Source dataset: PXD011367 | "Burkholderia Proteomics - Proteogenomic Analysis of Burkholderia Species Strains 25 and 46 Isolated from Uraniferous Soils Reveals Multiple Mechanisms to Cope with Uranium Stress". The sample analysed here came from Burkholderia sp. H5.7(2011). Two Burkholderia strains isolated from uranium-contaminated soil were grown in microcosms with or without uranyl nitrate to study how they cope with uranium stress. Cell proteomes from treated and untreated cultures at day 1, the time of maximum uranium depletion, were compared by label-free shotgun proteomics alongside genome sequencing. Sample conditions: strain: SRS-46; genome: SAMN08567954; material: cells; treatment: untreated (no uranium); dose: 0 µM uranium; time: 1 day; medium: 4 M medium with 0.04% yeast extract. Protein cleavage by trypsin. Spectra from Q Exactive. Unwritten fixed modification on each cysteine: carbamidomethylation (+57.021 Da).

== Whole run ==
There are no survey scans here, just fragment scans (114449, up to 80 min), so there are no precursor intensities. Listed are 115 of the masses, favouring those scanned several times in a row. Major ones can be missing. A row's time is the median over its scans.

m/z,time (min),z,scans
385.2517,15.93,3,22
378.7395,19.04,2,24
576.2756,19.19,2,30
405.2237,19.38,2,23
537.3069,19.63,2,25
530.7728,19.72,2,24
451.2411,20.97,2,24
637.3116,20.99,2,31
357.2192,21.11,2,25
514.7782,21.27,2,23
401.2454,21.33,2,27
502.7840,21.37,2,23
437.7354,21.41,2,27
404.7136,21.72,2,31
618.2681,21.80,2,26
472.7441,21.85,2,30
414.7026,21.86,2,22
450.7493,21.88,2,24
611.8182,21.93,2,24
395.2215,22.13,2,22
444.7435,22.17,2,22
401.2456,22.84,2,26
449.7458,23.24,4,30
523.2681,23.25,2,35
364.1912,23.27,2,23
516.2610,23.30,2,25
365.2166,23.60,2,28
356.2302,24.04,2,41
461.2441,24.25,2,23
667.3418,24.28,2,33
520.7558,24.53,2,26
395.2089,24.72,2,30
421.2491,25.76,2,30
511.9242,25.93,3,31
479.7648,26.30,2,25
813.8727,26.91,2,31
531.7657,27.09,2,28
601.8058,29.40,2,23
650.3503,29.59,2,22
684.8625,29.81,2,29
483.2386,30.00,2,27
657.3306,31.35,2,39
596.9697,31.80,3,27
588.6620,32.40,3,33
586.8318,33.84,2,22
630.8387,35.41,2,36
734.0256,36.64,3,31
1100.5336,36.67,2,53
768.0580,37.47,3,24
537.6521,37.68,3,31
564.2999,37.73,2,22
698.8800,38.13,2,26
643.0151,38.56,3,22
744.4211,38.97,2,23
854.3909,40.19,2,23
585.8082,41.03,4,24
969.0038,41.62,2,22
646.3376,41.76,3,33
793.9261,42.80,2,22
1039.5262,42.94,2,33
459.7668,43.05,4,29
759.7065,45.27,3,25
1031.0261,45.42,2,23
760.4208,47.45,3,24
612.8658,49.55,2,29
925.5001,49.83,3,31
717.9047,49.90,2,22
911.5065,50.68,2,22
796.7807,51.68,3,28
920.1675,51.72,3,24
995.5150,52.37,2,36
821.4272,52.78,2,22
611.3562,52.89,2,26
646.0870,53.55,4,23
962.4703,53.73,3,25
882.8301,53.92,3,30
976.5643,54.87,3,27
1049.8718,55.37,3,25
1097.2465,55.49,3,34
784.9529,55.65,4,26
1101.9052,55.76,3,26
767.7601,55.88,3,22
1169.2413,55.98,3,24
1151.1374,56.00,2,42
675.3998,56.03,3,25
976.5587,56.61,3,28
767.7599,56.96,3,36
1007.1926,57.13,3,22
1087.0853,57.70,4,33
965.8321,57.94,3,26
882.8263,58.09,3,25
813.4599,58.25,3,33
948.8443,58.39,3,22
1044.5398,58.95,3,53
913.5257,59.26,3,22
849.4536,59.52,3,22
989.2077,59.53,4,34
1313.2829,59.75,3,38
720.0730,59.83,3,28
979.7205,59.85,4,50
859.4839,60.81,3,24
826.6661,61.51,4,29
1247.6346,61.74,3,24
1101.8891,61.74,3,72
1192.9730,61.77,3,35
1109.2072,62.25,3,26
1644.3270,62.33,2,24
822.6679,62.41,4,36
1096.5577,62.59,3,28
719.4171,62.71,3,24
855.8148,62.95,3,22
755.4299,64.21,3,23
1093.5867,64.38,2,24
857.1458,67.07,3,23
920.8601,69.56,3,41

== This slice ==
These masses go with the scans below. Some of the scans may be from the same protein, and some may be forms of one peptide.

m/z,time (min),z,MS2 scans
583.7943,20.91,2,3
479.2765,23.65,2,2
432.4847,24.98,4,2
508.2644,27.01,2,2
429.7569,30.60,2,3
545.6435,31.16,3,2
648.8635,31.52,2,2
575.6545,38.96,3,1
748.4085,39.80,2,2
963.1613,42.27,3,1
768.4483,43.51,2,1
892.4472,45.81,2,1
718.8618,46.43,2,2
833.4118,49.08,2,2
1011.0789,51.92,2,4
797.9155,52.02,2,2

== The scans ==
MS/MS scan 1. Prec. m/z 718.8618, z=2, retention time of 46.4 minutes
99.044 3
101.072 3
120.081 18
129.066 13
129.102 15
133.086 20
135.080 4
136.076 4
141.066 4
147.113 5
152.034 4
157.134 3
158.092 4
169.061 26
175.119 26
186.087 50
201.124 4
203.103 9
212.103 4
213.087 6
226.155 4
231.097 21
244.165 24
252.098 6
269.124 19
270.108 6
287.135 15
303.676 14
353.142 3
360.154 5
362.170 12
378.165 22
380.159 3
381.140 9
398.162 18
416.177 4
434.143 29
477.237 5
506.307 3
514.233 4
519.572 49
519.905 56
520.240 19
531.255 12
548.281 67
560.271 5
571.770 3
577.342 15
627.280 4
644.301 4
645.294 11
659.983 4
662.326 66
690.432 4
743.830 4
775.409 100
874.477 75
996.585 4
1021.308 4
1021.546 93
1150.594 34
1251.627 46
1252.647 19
Candidate: GQTEFVLNPFER
Match probability: 99%
Annotated peaks: 101.072 = Imm-Q, 120.081 = Imm-F, 158.092 = a(2), 169.061 = b(2)-NH3, 175.119 = y(1), 186.087 = b(2), 203.103 = int TE-CO, 212.103 = int NP, 213.087 = int TE-H2O, 231.097 = int TE, 269.124 = b(3)-H2O, 270.108 = b(3)-NH3, 287.135 = b(3), 360.154 = int TEF-H2O, 378.165 = int TEF, 416.177 = b(4), 477.237 = int TEFV, 531.255 = y(4)-NH3, 548.281 = y(4), 644.301 = b(6)-H2O, 874.477 = y(7), 1021.546 = y(8), 1150.594 = y(9), 1251.627 = y(10)

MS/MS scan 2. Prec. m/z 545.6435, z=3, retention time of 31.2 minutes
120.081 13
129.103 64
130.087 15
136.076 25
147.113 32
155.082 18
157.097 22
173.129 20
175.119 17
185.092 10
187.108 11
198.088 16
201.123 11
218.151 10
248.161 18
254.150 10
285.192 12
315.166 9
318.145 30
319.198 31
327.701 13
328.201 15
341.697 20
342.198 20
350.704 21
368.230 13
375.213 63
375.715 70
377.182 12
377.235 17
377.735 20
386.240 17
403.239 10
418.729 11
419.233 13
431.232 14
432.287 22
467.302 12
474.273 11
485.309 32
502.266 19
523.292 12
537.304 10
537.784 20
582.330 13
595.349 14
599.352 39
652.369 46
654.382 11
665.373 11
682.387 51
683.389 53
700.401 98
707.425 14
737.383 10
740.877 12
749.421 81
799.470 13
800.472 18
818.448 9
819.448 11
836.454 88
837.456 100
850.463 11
Candidate: KGVTVNTVSPGYLATK
Match probability: 99%
Annotated peaks: 129.103 = y(1)-H2O, 130.087 = y(1)-NH3, 136.076 = Imm-Y, 147.113 = y(1), 155.082 = int PG, 157.097 = int GV, 173.129 = int VT-CO, 185.092 = int SP, 187.108 = int VS, 201.123 = int VT, 248.161 = y(2), 285.192 = b(3), 315.166 = int TVN, 318.145 = int PGY, 319.198 = y(3), 341.697 = b(7)-H2O(2+), 350.704 = b(7)(2+), 368.230 = b(4)-H2O, 375.213 = y(7)(2+), 386.240 = b(4), 418.729 = y(8)(2+), 431.232 = int PGYL, 432.287 = y(4), 467.302 = b(5)-H2O, 485.309 = b(5), 502.266 = int PGYLA, 582.330 = b(6)-NH3, 595.349 = y(5), 599.352 = b(6), 652.369 = y(6), 682.387 = b(7)-H2O, 700.401 = b(7), 749.421 = y(7), 799.470 = b(8), 818.448 = y(8)-H2O, 836.454 = y(8)

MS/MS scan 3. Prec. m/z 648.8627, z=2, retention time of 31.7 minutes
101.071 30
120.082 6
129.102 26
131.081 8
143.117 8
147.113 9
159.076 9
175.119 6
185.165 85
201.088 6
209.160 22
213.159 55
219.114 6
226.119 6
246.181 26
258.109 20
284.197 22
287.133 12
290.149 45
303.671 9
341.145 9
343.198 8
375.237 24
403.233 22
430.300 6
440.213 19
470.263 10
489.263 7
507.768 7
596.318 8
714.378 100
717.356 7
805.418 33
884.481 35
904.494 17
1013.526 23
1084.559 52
Candidate: VIAEGLPQDVQK
Match probability: 98%
Annotated peaks: 101.071 = Imm-Q, 129.102 = y(1)-H2O, 147.113 = y(1), 185.165 = a(2), 201.088 = int AE, 213.159 = b(2), 226.119 = int PQ, 258.109 = int AEG, 284.197 = b(3), 341.145 = int PQD, 440.213 = int PQDV, 470.263 = b(5), 489.263 = y(4), 714.378 = y(6), 884.481 = y(8), 1013.526 = y(9), 1084.559 = y(10)

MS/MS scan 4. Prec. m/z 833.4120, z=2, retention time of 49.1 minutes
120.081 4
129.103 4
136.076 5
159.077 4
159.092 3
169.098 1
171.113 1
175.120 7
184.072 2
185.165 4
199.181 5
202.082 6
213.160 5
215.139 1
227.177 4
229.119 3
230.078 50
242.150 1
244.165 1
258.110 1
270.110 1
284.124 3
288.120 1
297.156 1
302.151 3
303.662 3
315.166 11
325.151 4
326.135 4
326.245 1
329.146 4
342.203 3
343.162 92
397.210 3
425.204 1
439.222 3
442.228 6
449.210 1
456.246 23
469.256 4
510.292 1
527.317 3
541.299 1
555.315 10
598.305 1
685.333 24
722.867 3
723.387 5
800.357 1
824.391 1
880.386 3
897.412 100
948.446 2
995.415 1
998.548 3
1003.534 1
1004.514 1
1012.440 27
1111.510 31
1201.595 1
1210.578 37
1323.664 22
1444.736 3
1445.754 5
Candidate: NDIIVVDPDSEFFR
Match probability: 99%
Annotated peaks: 120.081 = Imm-F, 175.120 = y(1), 185.165 = int IV-CO, 199.181 = int II-CO, 202.082 = a(2), 213.160 = int IV, 227.177 = int II, 229.119 = int DI, 230.078 = b(2), 315.166 = a(3), 325.151 = b(3)-H2O, 326.135 = b(3)-NH3, 326.245 = int IIV, 342.203 = int DII, 343.162 = b(3), 439.222 = b(4)-NH3, 449.210 = y(7)(2+), 456.246 = b(4), 469.256 = y(3), 527.317 = a(5), 555.315 = b(5), 598.305 = y(4), 685.333 = y(5), 800.357 = y(6), 880.386 = y(7)-NH3, 897.412 = y(7), 995.415 = y(8)-NH3, 1012.440 = y(8), 1111.510 = y(9), 1210.578 = y(10), 1323.664 = y(11)

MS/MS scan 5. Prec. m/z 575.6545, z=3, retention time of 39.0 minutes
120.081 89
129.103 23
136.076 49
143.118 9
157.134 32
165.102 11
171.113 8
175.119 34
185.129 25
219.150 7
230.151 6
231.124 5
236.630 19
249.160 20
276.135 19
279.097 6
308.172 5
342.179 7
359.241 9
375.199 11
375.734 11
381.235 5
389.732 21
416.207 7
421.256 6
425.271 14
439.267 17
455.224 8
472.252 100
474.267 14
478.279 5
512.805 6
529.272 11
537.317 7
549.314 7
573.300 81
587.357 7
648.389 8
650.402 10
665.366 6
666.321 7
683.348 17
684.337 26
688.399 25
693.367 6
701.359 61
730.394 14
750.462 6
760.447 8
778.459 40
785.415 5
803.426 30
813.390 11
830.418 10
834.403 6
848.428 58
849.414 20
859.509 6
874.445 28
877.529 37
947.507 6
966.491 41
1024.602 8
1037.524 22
Candidate: TKHGLLGAVFQTPAER
Match probability: 99%
Annotated peaks: 120.081 = Imm-F, 143.118 = int GL-CO, 171.113 = int GL, 175.119 = y(1), 230.151 = b(2), 236.630 = y(4)(2+), 276.135 = int FQ, 308.172 = int HGL, 342.179 = y(6)-H2O(2+), 375.199 = y(3), 389.732 = b(8)(2+), 416.207 = y(7)-NH3(2+), 421.256 = int HGLL, 439.267 = b(9)(2+), 455.224 = y(4)-NH3, 472.252 = y(4), 512.805 = b(10)(2+), 529.272 = y(10)-H2O(2+), 537.317 = b(5), 573.300 = y(5), 650.402 = b(6), 683.348 = y(6)-H2O, 684.337 = y(6)-NH3, 701.359 = y(6), 750.462 = a(8), 760.447 = b(8)-H2O, 778.459 = b(8), 830.418 = y(7)-H2O, 848.428 = y(7), 859.509 = b(9)-H2O, 877.529 = b(9), 1024.602 = b(10)

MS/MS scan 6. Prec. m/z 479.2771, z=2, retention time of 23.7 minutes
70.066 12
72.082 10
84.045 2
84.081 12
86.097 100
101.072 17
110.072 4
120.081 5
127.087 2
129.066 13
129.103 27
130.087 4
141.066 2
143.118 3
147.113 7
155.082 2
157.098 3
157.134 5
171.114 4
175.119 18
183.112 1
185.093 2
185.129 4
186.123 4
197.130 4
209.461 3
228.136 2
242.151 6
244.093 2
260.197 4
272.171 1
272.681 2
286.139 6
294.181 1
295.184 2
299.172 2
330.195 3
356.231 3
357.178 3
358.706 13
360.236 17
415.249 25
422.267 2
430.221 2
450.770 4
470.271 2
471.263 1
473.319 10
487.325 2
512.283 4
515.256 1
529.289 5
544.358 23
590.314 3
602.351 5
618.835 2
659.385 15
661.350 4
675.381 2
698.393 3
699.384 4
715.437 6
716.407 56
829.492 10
Candidate: GALGDAIGKR
Match probability: 99%
Annotated peaks: 84.081 = Imm-K-NH3, 86.097 = Imm-L/I, 101.072 = a(2), 129.066 = b(2), 143.118 = int LG-CO, 157.134 = int AL-CO, 171.114 = int LG, 175.119 = y(1), 185.129 = int AL, 186.123 = int GK, 242.151 = b(3), 244.093 = int GDA, 272.681 = y(5)(2+), 286.139 = int LGD, 299.172 = b(4), 330.195 = y(6)(2+), 357.178 = int ALGD, 358.706 = y(7)(2+), 360.236 = y(3), 415.249 = y(8)(2+), 450.770 = y(9)(2+), 470.271 = precursor-H2O(2+), 473.319 = y(4), 544.358 = y(5), 659.385 = y(6), 698.393 = y(7)-H2O, 699.384 = y(7)-NH3, 716.407 = y(7), 829.492 = y(8)
Another precursor seems to contribute: GGKLDVQIK (2+), giving 147.113 = y(1), 260.197 = y(2), 356.231 = b(4), 487.325 = y(4), 602.351 = y(5), 715.437 = y(6)

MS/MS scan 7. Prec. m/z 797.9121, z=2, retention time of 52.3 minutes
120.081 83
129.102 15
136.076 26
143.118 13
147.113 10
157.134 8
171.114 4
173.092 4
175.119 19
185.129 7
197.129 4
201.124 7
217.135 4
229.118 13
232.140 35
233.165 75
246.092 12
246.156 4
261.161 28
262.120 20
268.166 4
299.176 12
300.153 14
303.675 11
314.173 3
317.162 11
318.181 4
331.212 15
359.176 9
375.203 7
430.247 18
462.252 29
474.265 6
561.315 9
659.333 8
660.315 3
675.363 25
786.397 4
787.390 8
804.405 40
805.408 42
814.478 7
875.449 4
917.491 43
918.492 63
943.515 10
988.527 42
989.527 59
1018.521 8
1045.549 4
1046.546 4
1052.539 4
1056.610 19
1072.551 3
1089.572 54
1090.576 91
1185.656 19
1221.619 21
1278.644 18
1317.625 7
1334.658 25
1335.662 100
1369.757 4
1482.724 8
Candidate: LFGGMTALENVMVGR
Match probability: 99%
Annotated peaks: 120.081 = Imm-F, 157.134 = int AL-CO, 173.092 = int TA, 175.119 = y(1), 185.129 = int AL, 232.140 = y(2), 233.165 = a(2), 246.092 = int GGM, 261.161 = b(2), 262.120 = int FGG, 314.173 = int ALE, 318.181 = b(3), 331.212 = y(3), 375.203 = b(4), 462.252 = y(4), 561.315 = y(5), 660.315 = b(7)-H2O, 675.363 = y(6), 786.397 = y(7)-H2O, 787.390 = y(7)-NH3, 804.405 = y(7), 917.491 = y(8), 988.527 = y(9), 1072.551 = y(10)-NH3, 1089.572 = y(10), 1317.625 = y(13)-NH3, 1334.658 = y(13)

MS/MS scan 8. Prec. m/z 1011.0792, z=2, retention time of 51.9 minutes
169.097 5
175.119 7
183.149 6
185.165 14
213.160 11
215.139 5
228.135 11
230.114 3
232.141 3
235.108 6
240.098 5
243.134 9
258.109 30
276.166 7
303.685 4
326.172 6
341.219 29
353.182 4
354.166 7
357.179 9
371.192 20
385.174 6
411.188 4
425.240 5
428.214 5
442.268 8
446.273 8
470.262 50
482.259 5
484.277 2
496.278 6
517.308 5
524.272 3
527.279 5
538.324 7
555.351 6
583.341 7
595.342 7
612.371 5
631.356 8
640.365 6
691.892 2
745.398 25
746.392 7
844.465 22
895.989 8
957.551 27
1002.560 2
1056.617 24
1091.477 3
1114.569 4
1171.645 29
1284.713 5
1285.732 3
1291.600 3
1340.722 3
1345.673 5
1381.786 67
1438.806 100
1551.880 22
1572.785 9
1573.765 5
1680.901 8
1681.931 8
Candidate: IVRDVGPVDILVNNAGITR
Match probability: 99%
Annotated peaks: 175.119 = y(1), 185.165 = a(2), 213.160 = b(2), 215.139 = int IT, 276.166 = y(2), 425.240 = int PVDI, 446.273 = y(4), 517.308 = y(5), 538.324 = int PVDIL, 631.356 = y(6), 745.398 = y(7), 844.465 = y(8), 895.989 = y(17)-H2O(2+), 957.551 = y(9), 1002.560 = precursor-NH3(2+), 1284.713 = y(12), 1381.786 = y(13), 1438.806 = y(14)

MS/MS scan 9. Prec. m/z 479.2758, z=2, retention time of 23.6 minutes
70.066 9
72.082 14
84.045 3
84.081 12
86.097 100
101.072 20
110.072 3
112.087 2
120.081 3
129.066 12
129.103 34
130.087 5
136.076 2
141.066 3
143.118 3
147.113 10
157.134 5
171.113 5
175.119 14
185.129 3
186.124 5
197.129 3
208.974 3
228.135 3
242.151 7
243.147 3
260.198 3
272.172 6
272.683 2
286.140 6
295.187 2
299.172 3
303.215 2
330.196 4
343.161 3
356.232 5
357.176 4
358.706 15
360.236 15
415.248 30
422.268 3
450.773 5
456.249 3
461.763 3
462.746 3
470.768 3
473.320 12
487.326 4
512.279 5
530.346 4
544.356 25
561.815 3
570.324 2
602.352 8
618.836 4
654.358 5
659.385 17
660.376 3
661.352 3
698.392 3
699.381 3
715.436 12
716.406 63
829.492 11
The same precursor as scan 6 and at about the same time. Shared peaks include that scan's y(5), y(5)(2+), y(6), y(6)(2+), y(7), y(7)(2+), y(8) and y(8)(2+).
Candidate: GALGDAIGKR
Match probability: 99%
Annotated peaks: 84.081 = Imm-K-NH3, 86.097 = Imm-L/I, 101.072 = a(2), 112.087 = Imm-R-NH3, 129.066 = b(2), 143.118 = int LG-CO, 157.134 = int AL-CO, 171.113 = int LG, 175.119 = y(1), 185.129 = int AL, 186.124 = int GK, 242.151 = b(3), 272.683 = y(5)(2+), 286.140 = int LGD, 299.172 = b(4), 303.215 = y(2), 330.196 = y(6)(2+), 357.176 = int ALGD, 358.706 = y(7)(2+), 360.236 = y(3), 415.248 = y(8)(2+), 470.768 = precursor-NH3(2+), 473.320 = y(4), 544.356 = y(5), 659.385 = y(6), 698.392 = y(7)-H2O, 699.381 = y(7)-NH3, 716.406 = y(7), 829.492 = y(8)
Another precursor seems to contribute: GGKLDVQIK (2+), giving 147.113 = y(1), 243.147 = b(3), 260.198 = y(2), 356.232 = b(4), 487.326 = y(4), 570.324 = b(6), 602.352 = y(5), 715.436 = y(6)

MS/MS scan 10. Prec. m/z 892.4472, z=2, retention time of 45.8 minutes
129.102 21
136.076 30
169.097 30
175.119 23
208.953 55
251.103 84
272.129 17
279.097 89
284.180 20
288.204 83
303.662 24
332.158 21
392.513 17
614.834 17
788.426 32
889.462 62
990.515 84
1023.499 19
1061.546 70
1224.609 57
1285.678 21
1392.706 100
Candidate: DYLPAYATTGSAGLDLR
Match probability: 99%
Annotated peaks: 136.076 = Imm-Y, 169.097 = int PA, 175.119 = y(1), 251.103 = a(2), 279.097 = b(2), 288.204 = y(2), 332.158 = int PAY, 788.426 = y(8), 889.462 = y(9), 990.515 = y(10), 1061.546 = y(11), 1224.609 = y(12), 1392.706 = y(14)

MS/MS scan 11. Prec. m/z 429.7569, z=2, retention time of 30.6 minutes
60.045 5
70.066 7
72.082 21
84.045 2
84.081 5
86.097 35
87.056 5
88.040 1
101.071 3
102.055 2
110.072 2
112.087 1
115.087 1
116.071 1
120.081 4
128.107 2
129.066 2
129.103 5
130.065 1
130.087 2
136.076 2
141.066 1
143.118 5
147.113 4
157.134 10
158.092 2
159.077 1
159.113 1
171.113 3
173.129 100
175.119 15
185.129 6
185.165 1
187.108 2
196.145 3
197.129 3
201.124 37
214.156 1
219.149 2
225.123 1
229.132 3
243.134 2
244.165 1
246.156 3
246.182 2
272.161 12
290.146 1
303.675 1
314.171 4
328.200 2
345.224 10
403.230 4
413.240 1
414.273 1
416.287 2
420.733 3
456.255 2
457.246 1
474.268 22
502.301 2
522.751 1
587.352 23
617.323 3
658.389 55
Candidate: SLALEVAR
Match probability: 99%
Annotated peaks: 60.045 = a(1), 72.082 = Imm-V, 84.045 = Imm-E-H2O, 86.097 = Imm-L/I, 102.055 = Imm-E, 112.087 = Imm-R-NH3, 143.118 = int VA-CO, 157.134 = int LA-CO, 158.092 = y(1)-NH3, 171.113 = int VA, 173.129 = a(2), 175.119 = y(1), 185.129 = int LA, 201.124 = b(2), 225.123 = int LE-H2O, 229.132 = y(2)-NH3, 243.134 = int LE, 244.165 = a(3), 246.156 = y(2), 272.161 = b(3), 314.171 = int ALE, 328.200 = y(3)-NH3, 345.224 = y(3), 413.240 = int ALEV, 456.255 = y(4)-H2O, 457.246 = y(4)-NH3, 474.268 = y(4), 587.352 = y(5), 658.389 = y(6)

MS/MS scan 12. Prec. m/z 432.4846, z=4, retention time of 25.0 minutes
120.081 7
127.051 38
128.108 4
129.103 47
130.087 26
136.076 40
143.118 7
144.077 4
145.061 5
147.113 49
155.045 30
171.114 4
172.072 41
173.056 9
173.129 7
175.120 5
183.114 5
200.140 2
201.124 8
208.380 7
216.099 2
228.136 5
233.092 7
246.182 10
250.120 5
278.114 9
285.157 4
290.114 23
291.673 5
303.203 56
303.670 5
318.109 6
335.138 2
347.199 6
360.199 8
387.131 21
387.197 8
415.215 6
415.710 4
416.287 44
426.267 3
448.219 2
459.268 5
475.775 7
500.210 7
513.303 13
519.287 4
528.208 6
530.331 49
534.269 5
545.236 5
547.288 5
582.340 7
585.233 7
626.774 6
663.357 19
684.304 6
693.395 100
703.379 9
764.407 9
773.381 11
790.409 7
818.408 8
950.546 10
Candidate: LDGAEYKPTAVHQVAK
Match probability: 60%
Annotated peaks: 129.103 = y(1)-H2O, 130.087 = y(1)-NH3, 136.076 = Imm-Y, 147.113 = y(1), 200.140 = y(2)-H2O, 201.124 = a(2), 291.673 = y(5)(2+), 475.775 = y(9)(2+), 582.340 = y(5), 950.546 = y(9)
Another precursor seems to contribute: GNYNIGVK (2+), giving 172.072 = b(2), 246.182 = y(2), 303.203 = y(3), 335.138 = b(3), 416.287 = y(4), 530.331 = y(5), 693.395 = y(6)

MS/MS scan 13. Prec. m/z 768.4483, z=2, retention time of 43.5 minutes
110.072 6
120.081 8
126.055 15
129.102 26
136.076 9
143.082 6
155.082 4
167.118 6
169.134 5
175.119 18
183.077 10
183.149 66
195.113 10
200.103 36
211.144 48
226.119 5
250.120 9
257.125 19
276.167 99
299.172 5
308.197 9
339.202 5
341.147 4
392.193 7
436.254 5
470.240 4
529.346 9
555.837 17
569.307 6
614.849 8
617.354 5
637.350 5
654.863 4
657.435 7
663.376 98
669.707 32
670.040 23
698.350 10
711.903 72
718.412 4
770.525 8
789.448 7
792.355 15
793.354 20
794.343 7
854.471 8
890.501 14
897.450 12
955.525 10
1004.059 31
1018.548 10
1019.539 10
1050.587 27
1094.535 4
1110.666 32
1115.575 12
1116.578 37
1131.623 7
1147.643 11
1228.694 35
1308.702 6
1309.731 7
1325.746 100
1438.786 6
Candidate: LPPPLQTATLIDTR
Match probability: 99%
Annotated peaks: 167.118 = int PP-CO, 175.119 = y(1), 183.149 = a(2), 195.113 = int PP, 211.144 = b(2), 276.167 = y(2), 308.197 = b(3), 339.202 = int PLQ, 436.254 = int PPLQ, 614.849 = y(11)(2+), 654.863 = y(12)-NH3(2+), 663.376 = y(12)(2+), 711.903 = y(13)(2+), 718.412 = y(6), 789.448 = y(7), 890.501 = y(8), 1018.548 = y(9), 1228.694 = y(11), 1325.746 = y(12)

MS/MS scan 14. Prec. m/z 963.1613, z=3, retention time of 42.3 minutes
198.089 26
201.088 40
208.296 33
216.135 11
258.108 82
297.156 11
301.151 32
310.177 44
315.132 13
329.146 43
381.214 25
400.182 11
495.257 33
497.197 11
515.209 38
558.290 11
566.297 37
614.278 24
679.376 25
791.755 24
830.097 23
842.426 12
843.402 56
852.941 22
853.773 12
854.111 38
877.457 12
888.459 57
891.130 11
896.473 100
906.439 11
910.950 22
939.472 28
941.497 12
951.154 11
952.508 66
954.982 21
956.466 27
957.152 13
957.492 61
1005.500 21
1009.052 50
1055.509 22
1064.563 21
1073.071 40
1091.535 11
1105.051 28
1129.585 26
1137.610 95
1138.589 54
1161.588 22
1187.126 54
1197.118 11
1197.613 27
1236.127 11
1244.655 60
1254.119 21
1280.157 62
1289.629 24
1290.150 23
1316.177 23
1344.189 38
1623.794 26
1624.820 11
Candidate: AQGAADVEQIKADAEREQQAVLANAYK
Match probability: 90%
Annotated peaks: 258.108 = int AAD, 310.177 = y(2), 315.132 = int GAAD, 381.214 = y(3), 495.257 = y(4), 497.197 = b(6)-NH3, 566.297 = y(5), 679.376 = y(6), 939.472 = y(26)(3+), 957.152 = precursor-H2O(3+), 957.492 = precursor-NH3(3+), 1055.509 = b(20)(2+), 1064.563 = y(19)-H2O(2+), 1105.051 = b(21)(2+), 1129.585 = y(20)-NH3(2+), 1161.588 = b(22)(2+), 1197.118 = b(23)(2+), 1197.613 = b(23)(2+) isotope, 1236.127 = y(22)-H2O(2+), 1254.119 = b(24)(2+), 1289.629 = b(25)(2+), 1316.177 = y(24)(2+)

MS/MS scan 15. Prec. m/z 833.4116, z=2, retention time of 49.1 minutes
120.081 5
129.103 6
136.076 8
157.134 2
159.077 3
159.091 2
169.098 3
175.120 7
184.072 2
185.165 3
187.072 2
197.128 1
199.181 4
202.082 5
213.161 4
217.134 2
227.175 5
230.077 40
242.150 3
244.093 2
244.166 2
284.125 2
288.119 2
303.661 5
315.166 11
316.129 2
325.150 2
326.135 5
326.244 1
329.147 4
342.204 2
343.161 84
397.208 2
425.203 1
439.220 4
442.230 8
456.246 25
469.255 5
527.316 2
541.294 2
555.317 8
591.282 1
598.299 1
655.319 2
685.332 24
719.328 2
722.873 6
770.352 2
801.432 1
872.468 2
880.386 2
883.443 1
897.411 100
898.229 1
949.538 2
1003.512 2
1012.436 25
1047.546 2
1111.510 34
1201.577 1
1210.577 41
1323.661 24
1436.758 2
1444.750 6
Same precursor as scan 4 and at about the same time. Recurring here: scan 4's y(3), y(4), y(5), y(7), y(8), y(9), y(10) and y(11).
Candidate: NDIIVVDPDSEFFR
Match probability: 99%
Annotated peaks: 120.081 = Imm-F, 175.120 = y(1), 185.165 = int IV-CO, 199.181 = int II-CO, 202.082 = a(2), 213.161 = int IV, 227.175 = int II, 230.077 = b(2), 315.166 = a(3), 325.150 = b(3)-H2O, 326.135 = b(3)-NH3, 326.244 = int IIV, 342.204 = int DII, 343.161 = b(3), 439.220 = b(4)-NH3, 456.246 = b(4), 469.255 = y(3), 527.316 = a(5), 555.317 = b(5), 598.299 = y(4), 685.332 = y(5), 880.386 = y(7)-NH3, 897.411 = y(7), 1012.436 = y(8), 1111.510 = y(9), 1210.577 = y(10), 1323.661 = y(11)

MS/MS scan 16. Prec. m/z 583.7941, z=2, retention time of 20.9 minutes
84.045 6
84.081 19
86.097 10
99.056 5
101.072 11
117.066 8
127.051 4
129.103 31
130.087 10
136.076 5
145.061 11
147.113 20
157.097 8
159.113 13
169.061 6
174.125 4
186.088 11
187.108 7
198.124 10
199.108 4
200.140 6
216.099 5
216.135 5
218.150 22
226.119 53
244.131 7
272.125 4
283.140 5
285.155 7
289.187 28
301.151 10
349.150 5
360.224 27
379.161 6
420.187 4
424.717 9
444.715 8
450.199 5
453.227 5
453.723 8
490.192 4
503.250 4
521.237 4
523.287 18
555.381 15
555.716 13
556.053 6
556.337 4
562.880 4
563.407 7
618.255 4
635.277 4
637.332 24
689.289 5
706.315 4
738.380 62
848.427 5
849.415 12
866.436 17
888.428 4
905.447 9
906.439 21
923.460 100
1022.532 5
Candidate: GSVGQTNYAAAK
Match probability: 99%
Annotated peaks: 84.045 = Imm-Q-NH3, 84.081 = Imm-K-NH3, 101.072 = Imm-Q, 117.066 = a(2), 127.051 = b(2)-H2O, 129.103 = y(1)-H2O, 130.087 = y(1)-NH3, 136.076 = Imm-Y, 145.061 = b(2), 147.113 = y(1), 157.097 = int VG, 159.113 = int SV-CO, 186.088 = int GQ, 187.108 = int SV, 200.140 = y(2)-H2O, 216.099 = int TN, 216.135 = a(3), 218.150 = y(2), 226.119 = b(3)-H2O, 244.131 = b(3), 283.140 = b(4)-H2O, 285.155 = int VGQ, 289.187 = y(3), 301.151 = b(4), 349.150 = int NYA, 360.224 = y(4), 379.161 = int TNY, 420.187 = int NYAA, 424.717 = y(8)-H2O(2+), 450.199 = int TNYA, 453.227 = y(9)-H2O(2+), 453.723 = y(9)-NH3(2+), 503.250 = y(10)-NH3(2+), 523.287 = y(5), 637.332 = y(6), 738.380 = y(7), 848.427 = y(8)-H2O, 849.415 = y(8)-NH3, 866.436 = y(8), 905.447 = y(9)-H2O, 906.439 = y(9)-NH3, 923.460 = y(9), 1022.532 = y(10)

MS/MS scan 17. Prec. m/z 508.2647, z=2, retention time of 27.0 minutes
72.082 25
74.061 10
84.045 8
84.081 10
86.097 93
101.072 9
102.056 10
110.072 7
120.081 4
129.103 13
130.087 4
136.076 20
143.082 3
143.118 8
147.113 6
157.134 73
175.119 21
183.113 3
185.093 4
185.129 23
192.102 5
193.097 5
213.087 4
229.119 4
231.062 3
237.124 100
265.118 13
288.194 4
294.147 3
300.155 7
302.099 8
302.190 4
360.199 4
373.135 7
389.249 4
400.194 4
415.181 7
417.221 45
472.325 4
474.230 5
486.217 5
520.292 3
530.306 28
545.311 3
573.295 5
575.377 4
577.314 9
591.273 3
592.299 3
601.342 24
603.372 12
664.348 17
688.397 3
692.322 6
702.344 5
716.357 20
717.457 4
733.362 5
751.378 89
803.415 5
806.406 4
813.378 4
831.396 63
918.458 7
Candidate: ALDDALGGQR
Match probability: 99%
Annotated peaks: 84.045 = Imm-Q-NH3, 86.097 = Imm-L/I, 101.072 = Imm-Q, 157.134 = a(2), 175.119 = y(1), 185.129 = b(2), 229.119 = int LD, 231.062 = int DD, 300.155 = b(3), 302.099 = int DDA, 360.199 = y(3), 400.194 = y(4)-NH3, 415.181 = b(4), 417.221 = y(4), 486.217 = b(5), 530.306 = y(5), 601.342 = y(6), 813.378 = y(8)-H2O, 831.396 = y(8)

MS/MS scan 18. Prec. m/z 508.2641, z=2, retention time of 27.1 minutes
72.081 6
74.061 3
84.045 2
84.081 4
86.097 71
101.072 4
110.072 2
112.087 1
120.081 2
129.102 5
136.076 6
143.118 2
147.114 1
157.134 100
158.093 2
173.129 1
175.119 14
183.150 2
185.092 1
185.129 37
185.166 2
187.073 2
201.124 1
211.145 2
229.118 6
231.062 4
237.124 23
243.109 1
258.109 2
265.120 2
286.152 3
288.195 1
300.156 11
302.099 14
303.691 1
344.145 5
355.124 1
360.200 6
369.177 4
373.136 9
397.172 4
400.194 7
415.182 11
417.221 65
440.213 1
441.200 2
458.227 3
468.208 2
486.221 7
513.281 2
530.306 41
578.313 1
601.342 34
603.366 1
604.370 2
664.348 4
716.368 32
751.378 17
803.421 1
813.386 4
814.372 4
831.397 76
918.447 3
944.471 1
Same precursor as scan 17 and at about the same time. Shared peaks include scan 17's b(4), b(5), y(1), y(3), y(4), y(5), y(6) and y(8).
Candidate: ALDDALGGQR
Match probability: 99%
Annotated peaks: 84.045 = Imm-Q-NH3, 86.097 = Imm-L/I, 101.072 = Imm-Q, 112.087 = Imm-R-NH3, 157.134 = a(2), 158.093 = y(1)-NH3, 175.119 = y(1), 185.129 = b(2), 187.073 = int DA, 201.124 = int LD-CO, 229.118 = int LD, 231.062 = int DD, 243.109 = int GGQ, 286.152 = y(2)-NH3, 300.156 = b(3), 302.099 = int DDA, 344.145 = int LDD, 360.200 = y(3), 397.172 = b(4)-H2O, 400.194 = y(4)-NH3, 415.182 = b(4), 417.221 = y(4), 458.227 = a(5), 468.208 = b(5)-H2O, 486.221 = b(5), 513.281 = y(5)-NH3, 530.306 = y(5), 601.342 = y(6), 716.368 = y(7), 813.386 = y(8)-H2O, 814.372 = y(8)-NH3, 831.397 = y(8)

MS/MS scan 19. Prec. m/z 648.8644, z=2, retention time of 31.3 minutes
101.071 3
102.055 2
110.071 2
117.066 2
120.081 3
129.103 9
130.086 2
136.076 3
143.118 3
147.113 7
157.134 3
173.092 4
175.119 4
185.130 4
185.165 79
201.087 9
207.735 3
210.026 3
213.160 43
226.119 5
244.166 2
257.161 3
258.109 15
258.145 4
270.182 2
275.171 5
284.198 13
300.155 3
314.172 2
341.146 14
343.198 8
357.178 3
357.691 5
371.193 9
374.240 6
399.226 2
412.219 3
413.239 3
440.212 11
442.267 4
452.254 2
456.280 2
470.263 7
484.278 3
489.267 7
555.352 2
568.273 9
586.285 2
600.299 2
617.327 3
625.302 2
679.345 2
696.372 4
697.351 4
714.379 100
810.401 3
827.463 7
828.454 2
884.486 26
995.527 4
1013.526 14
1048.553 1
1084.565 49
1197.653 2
The same precursor as scan 3 and at about the same time. The peaks in common include scan 3's b(3), b(5), y(1), y(4), y(6), y(8), y(9) and y(10).
Candidate: VIAEGLPQDVQK
Match probability: 99%
Annotated peaks: 101.071 = Imm-Q, 102.055 = Imm-E, 129.103 = y(1)-H2O, 130.086 = y(1)-NH3, 147.113 = y(1), 157.134 = int IA-CO, 173.092 = int AE-CO, 185.130 = int IA, 185.165 = a(2), 201.087 = int AE, 213.160 = b(2), 226.119 = int PQ, 257.161 = y(2)-H2O, 258.109 = int AEG, 258.145 = y(2)-NH3, 275.171 = y(2), 284.198 = b(3), 300.155 = int EGL, 314.172 = int IAE, 341.146 = int PQD, 357.691 = y(6)(2+), 371.193 = int IAEG, 374.240 = y(3), 413.239 = b(4), 440.212 = int PQDV, 442.267 = a(5), 452.254 = b(5)-H2O, 470.263 = b(5), 489.267 = y(4), 568.273 = int PQDVQ, 600.299 = y(5)-NH3, 617.327 = y(5), 696.372 = y(6)-H2O, 697.351 = y(6)-NH3, 714.379 = y(6), 827.463 = y(7), 884.486 = y(8), 995.527 = y(9)-H2O, 1013.526 = y(9), 1084.565 = y(10), 1197.653 = y(11)

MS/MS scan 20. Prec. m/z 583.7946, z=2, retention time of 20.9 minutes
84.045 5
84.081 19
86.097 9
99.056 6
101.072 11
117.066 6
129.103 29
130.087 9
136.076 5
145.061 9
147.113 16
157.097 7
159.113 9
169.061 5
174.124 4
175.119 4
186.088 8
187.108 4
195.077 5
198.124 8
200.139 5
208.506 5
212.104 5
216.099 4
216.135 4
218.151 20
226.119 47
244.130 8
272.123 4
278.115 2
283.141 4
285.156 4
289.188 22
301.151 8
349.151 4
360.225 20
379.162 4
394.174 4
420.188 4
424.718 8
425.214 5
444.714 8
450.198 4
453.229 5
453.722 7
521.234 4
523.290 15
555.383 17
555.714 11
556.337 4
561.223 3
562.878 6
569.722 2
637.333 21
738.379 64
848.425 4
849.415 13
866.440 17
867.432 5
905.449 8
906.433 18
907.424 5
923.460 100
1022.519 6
Same precursor as scan 16 and at about the same time. The peaks in common include that scan's y(2), y(3), y(4), y(5), y(6), y(7), y(8) and y(9).
Candidate: GSVGQTNYAAAK
Match probability: 99%
Annotated peaks: 84.045 = Imm-Q-NH3, 84.081 = Imm-K-NH3, 101.072 = Imm-Q, 117.066 = a(2), 129.103 = y(1)-H2O, 130.087 = y(1)-NH3, 136.076 = Imm-Y, 145.061 = b(2), 147.113 = y(1), 157.097 = int VG, 159.113 = int SV-CO, 186.088 = int GQ, 187.108 = int SV, 200.139 = y(2)-H2O, 216.099 = int TN, 216.135 = a(3), 218.151 = y(2), 226.119 = b(3)-H2O, 244.130 = b(3), 278.115 = int NY, 283.141 = b(4)-H2O, 285.156 = int VGQ, 289.188 = y(3), 301.151 = b(4), 349.151 = int NYA, 360.225 = y(4), 379.162 = int TNY, 420.188 = int NYAA, 424.718 = y(8)-H2O(2+), 425.214 = y(8)-NH3(2+), 450.198 = int TNYA, 453.229 = y(9)-H2O(2+), 453.722 = y(9)-NH3(2+), 523.290 = y(5), 637.333 = y(6), 738.379 = y(7), 848.425 = y(8)-H2O, 849.415 = y(8)-NH3, 866.440 = y(8), 905.449 = y(9)-H2O, 906.433 = y(9)-NH3, 923.460 = y(9)

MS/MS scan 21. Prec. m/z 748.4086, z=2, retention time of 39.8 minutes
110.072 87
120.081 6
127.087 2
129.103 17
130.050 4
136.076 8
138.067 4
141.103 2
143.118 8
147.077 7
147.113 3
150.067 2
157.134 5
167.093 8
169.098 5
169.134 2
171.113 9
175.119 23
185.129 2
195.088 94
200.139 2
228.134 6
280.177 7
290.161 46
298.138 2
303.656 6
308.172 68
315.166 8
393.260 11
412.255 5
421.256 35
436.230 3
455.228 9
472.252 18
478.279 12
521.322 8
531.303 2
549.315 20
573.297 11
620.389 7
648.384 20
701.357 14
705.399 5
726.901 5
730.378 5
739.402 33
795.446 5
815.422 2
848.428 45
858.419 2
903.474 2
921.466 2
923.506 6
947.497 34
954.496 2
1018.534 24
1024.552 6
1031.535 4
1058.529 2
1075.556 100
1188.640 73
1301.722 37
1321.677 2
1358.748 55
Relative to scan 5, this peptide measures about 229.14 Da lighter. Shared peaks include scan 5's y(1), y(4), y(5), y(6) and y(7). Shifted by that mass: scan 5's b(5) to 308.172 (b(3) here), b(6) to 421.256 (b(4) here), b(8) to 549.315 (b(6) here), b(9) to 648.384 (b(7) here), b(10) to 795.446 (b(8) here).
Candidate: HGLLGAVFQTPAER
Match probability: 99%
Annotated peaks: 110.072 = Imm-H, 120.081 = Imm-F, 141.103 = int PA-CO, 143.118 = int GL-CO, 167.093 = a(2), 169.098 = int PA, 171.113 = int GL, 175.119 = y(1), 195.088 = b(2), 228.134 = int GAV, 280.177 = a(3), 290.161 = b(3)-H2O, 298.138 = int PAE, 308.172 = b(3), 393.260 = a(4), 421.256 = b(4), 455.228 = y(4)-NH3, 472.252 = y(4), 478.279 = b(5), 521.322 = a(6), 531.303 = b(6)-H2O, 549.315 = b(6), 573.297 = y(5), 620.389 = a(7), 648.384 = b(7), 701.357 = y(6), 739.402 = precursor-H2O(2+), 795.446 = b(8), 848.428 = y(7), 923.506 = b(9), 947.497 = y(8), 1018.534 = y(9), 1024.552 = b(10), 1058.529 = y(10)-NH3, 1075.556 = y(10), 1188.640 = y(11), 1301.722 = y(12), 1358.748 = y(13)

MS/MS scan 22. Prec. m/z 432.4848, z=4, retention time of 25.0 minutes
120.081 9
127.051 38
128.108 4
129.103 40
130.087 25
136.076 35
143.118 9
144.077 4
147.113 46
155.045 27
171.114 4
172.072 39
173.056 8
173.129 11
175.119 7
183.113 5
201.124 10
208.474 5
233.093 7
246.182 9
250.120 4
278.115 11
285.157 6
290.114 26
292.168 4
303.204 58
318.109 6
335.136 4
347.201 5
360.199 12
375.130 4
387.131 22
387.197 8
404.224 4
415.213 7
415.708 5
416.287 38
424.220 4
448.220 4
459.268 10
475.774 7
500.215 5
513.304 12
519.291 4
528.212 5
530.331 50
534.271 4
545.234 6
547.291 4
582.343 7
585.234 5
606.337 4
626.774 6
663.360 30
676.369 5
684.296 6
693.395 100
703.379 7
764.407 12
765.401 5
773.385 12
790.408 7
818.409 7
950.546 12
Candidate: LDGAEYKPTAVHQVAK
Match probability: 60%
Annotated peaks: 129.103 = y(1)-H2O, 130.087 = y(1)-NH3, 136.076 = Imm-Y, 147.113 = y(1), 201.124 = a(2), 475.774 = y(9)(2+), 582.343 = y(5), 950.546 = y(9)
Another precursor seems to contribute: GNYNIGVK (2+), giving 172.072 = b(2), 246.182 = y(2), 303.204 = y(3), 335.136 = b(3), 416.287 = y(4), 530.331 = y(5), 693.395 = y(6)

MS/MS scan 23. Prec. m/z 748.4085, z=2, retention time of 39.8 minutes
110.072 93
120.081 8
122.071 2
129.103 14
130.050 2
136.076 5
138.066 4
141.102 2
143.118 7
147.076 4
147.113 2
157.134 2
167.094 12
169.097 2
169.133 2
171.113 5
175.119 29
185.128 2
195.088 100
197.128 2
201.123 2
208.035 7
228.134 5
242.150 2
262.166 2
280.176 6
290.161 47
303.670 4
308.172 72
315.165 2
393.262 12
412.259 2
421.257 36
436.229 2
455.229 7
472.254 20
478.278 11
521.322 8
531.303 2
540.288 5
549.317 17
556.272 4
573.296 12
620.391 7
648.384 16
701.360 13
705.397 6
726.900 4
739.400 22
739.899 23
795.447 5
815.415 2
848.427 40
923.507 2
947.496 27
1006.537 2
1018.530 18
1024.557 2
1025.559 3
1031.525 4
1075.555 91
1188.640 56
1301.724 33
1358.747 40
The same precursor as scan 21 and at about the same time. Shared peaks include that scan's y(6), y(7), y(8), y(9), y(10), y(11), y(12) and y(13).
Candidate: HGLLGAVFQTPAER
Match probability: 99%
Annotated peaks: 110.072 = Imm-H, 120.081 = Imm-F, 141.102 = int PA-CO, 143.118 = int GL-CO, 167.094 = a(2), 169.097 = int PA, 171.113 = int GL, 175.119 = y(1), 195.088 = b(2), 228.134 = int GAV, 242.150 = int LGA, 280.176 = a(3), 290.161 = b(3)-H2O, 308.172 = b(3), 393.262 = a(4), 421.257 = b(4), 455.229 = y(4)-NH3, 472.254 = y(4), 478.278 = b(5), 521.322 = a(6), 531.303 = b(6)-H2O, 549.317 = b(6), 556.272 = y(5)-NH3, 573.296 = y(5), 620.391 = a(7), 648.384 = b(7), 701.360 = y(6), 739.400 = precursor-H2O(2+), 739.899 = precursor-NH3(2+), 795.447 = b(8), 848.427 = y(7), 923.507 = b(9), 947.496 = y(8), 1018.530 = y(9), 1024.557 = b(10), 1075.555 = y(10), 1188.640 = y(11), 1301.724 = y(12), 1358.747 = y(13)

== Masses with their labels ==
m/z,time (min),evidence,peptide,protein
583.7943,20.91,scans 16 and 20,GSVGQTNYAAAK,Beta-ketoacyl-ACP reductase (A0A104Q492)
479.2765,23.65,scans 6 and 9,GALGDAIGKR,a variant or close relative of Protein HflC (A0A0J5WVT3)
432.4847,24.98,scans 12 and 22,LDGAEYKPTAVHQVAK (uncertain),"a variant or close relative of ABC transporter (A0A0J5ZE82), if the peptide is right"
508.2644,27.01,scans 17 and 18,ALDDALGGQR,Protein HflC (A0A0J5WVT3)
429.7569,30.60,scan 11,SLALEVAR,Beta-ketoacyl-ACP reductase (A0A104Q492)
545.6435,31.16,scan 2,KGVTVNTVSPGYLATK,Beta-ketoacyl-ACP reductase (A0A104Q492)
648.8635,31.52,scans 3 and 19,VIAEGLPQDVQK,ABC transporter (A0A0J5ZE82)
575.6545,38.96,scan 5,TKHGLLGAVFQTPAER,ABC transporter (A0A0J5ZE82)
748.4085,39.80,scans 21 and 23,HGLLGAVFQTPAER,ABC transporter (A0A0J5ZE82)
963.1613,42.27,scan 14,AQGAADVEQIKADAEREQQAVLANAYK,a variant or close relative of Protein HflC (A0A0J5WVT3)
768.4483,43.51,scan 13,LPPPLQTATLIDTR,Protein HflC (A0A0J5WVT3)
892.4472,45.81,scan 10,DYLPAYATTGSAGLDLR,dut
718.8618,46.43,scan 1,GQTEFVLNPFER,dut
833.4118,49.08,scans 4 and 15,NDIIVVDPDSEFFR,Protein HflC (A0A0J5WVT3)
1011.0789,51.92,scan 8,IVRDVGPVDILVNNAGITR,a variant or close relative of Beta-ketoacyl-ACP reductase (A0A104Q492)
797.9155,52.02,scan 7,LFGGMTALENVMVGR,ABC transporter (A0A0J5ZE82)

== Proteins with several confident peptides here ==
- Scans 1 and 10: 2 peptides of Deoxyuridine 5'-triphosphate nucleotidohydrolase (dut, A0A0J5WLV2, Burkholderia cepacia). These scans cover residues 14-30 and 101-112 of its 148 residues.
- Scans 2, 8, 11, 16 and 20: 4 peptides of Beta-ketoacyl-ACP reductase (BW685_11535, A0A104Q492, Burkholderia ubonensis) or of its close relatives.
- Scans 3, 5, 7, 19, 21 and 23: 4 peptides of ABC transporter (VL15_29915, A0A0J5ZE82, Burkholderia cepacia). These scans cover residues 93-107, 111-126 and 233-244 of its 258 residues. Scans 12 and 22 may belong here too.
- Scans 4, 6, 9, 13, 14, 15, 17 and 18: 5 peptides of Protein HflC (VL15_16740, A0A0J5WVT3, Burkholderia cepacia) or of its close relatives.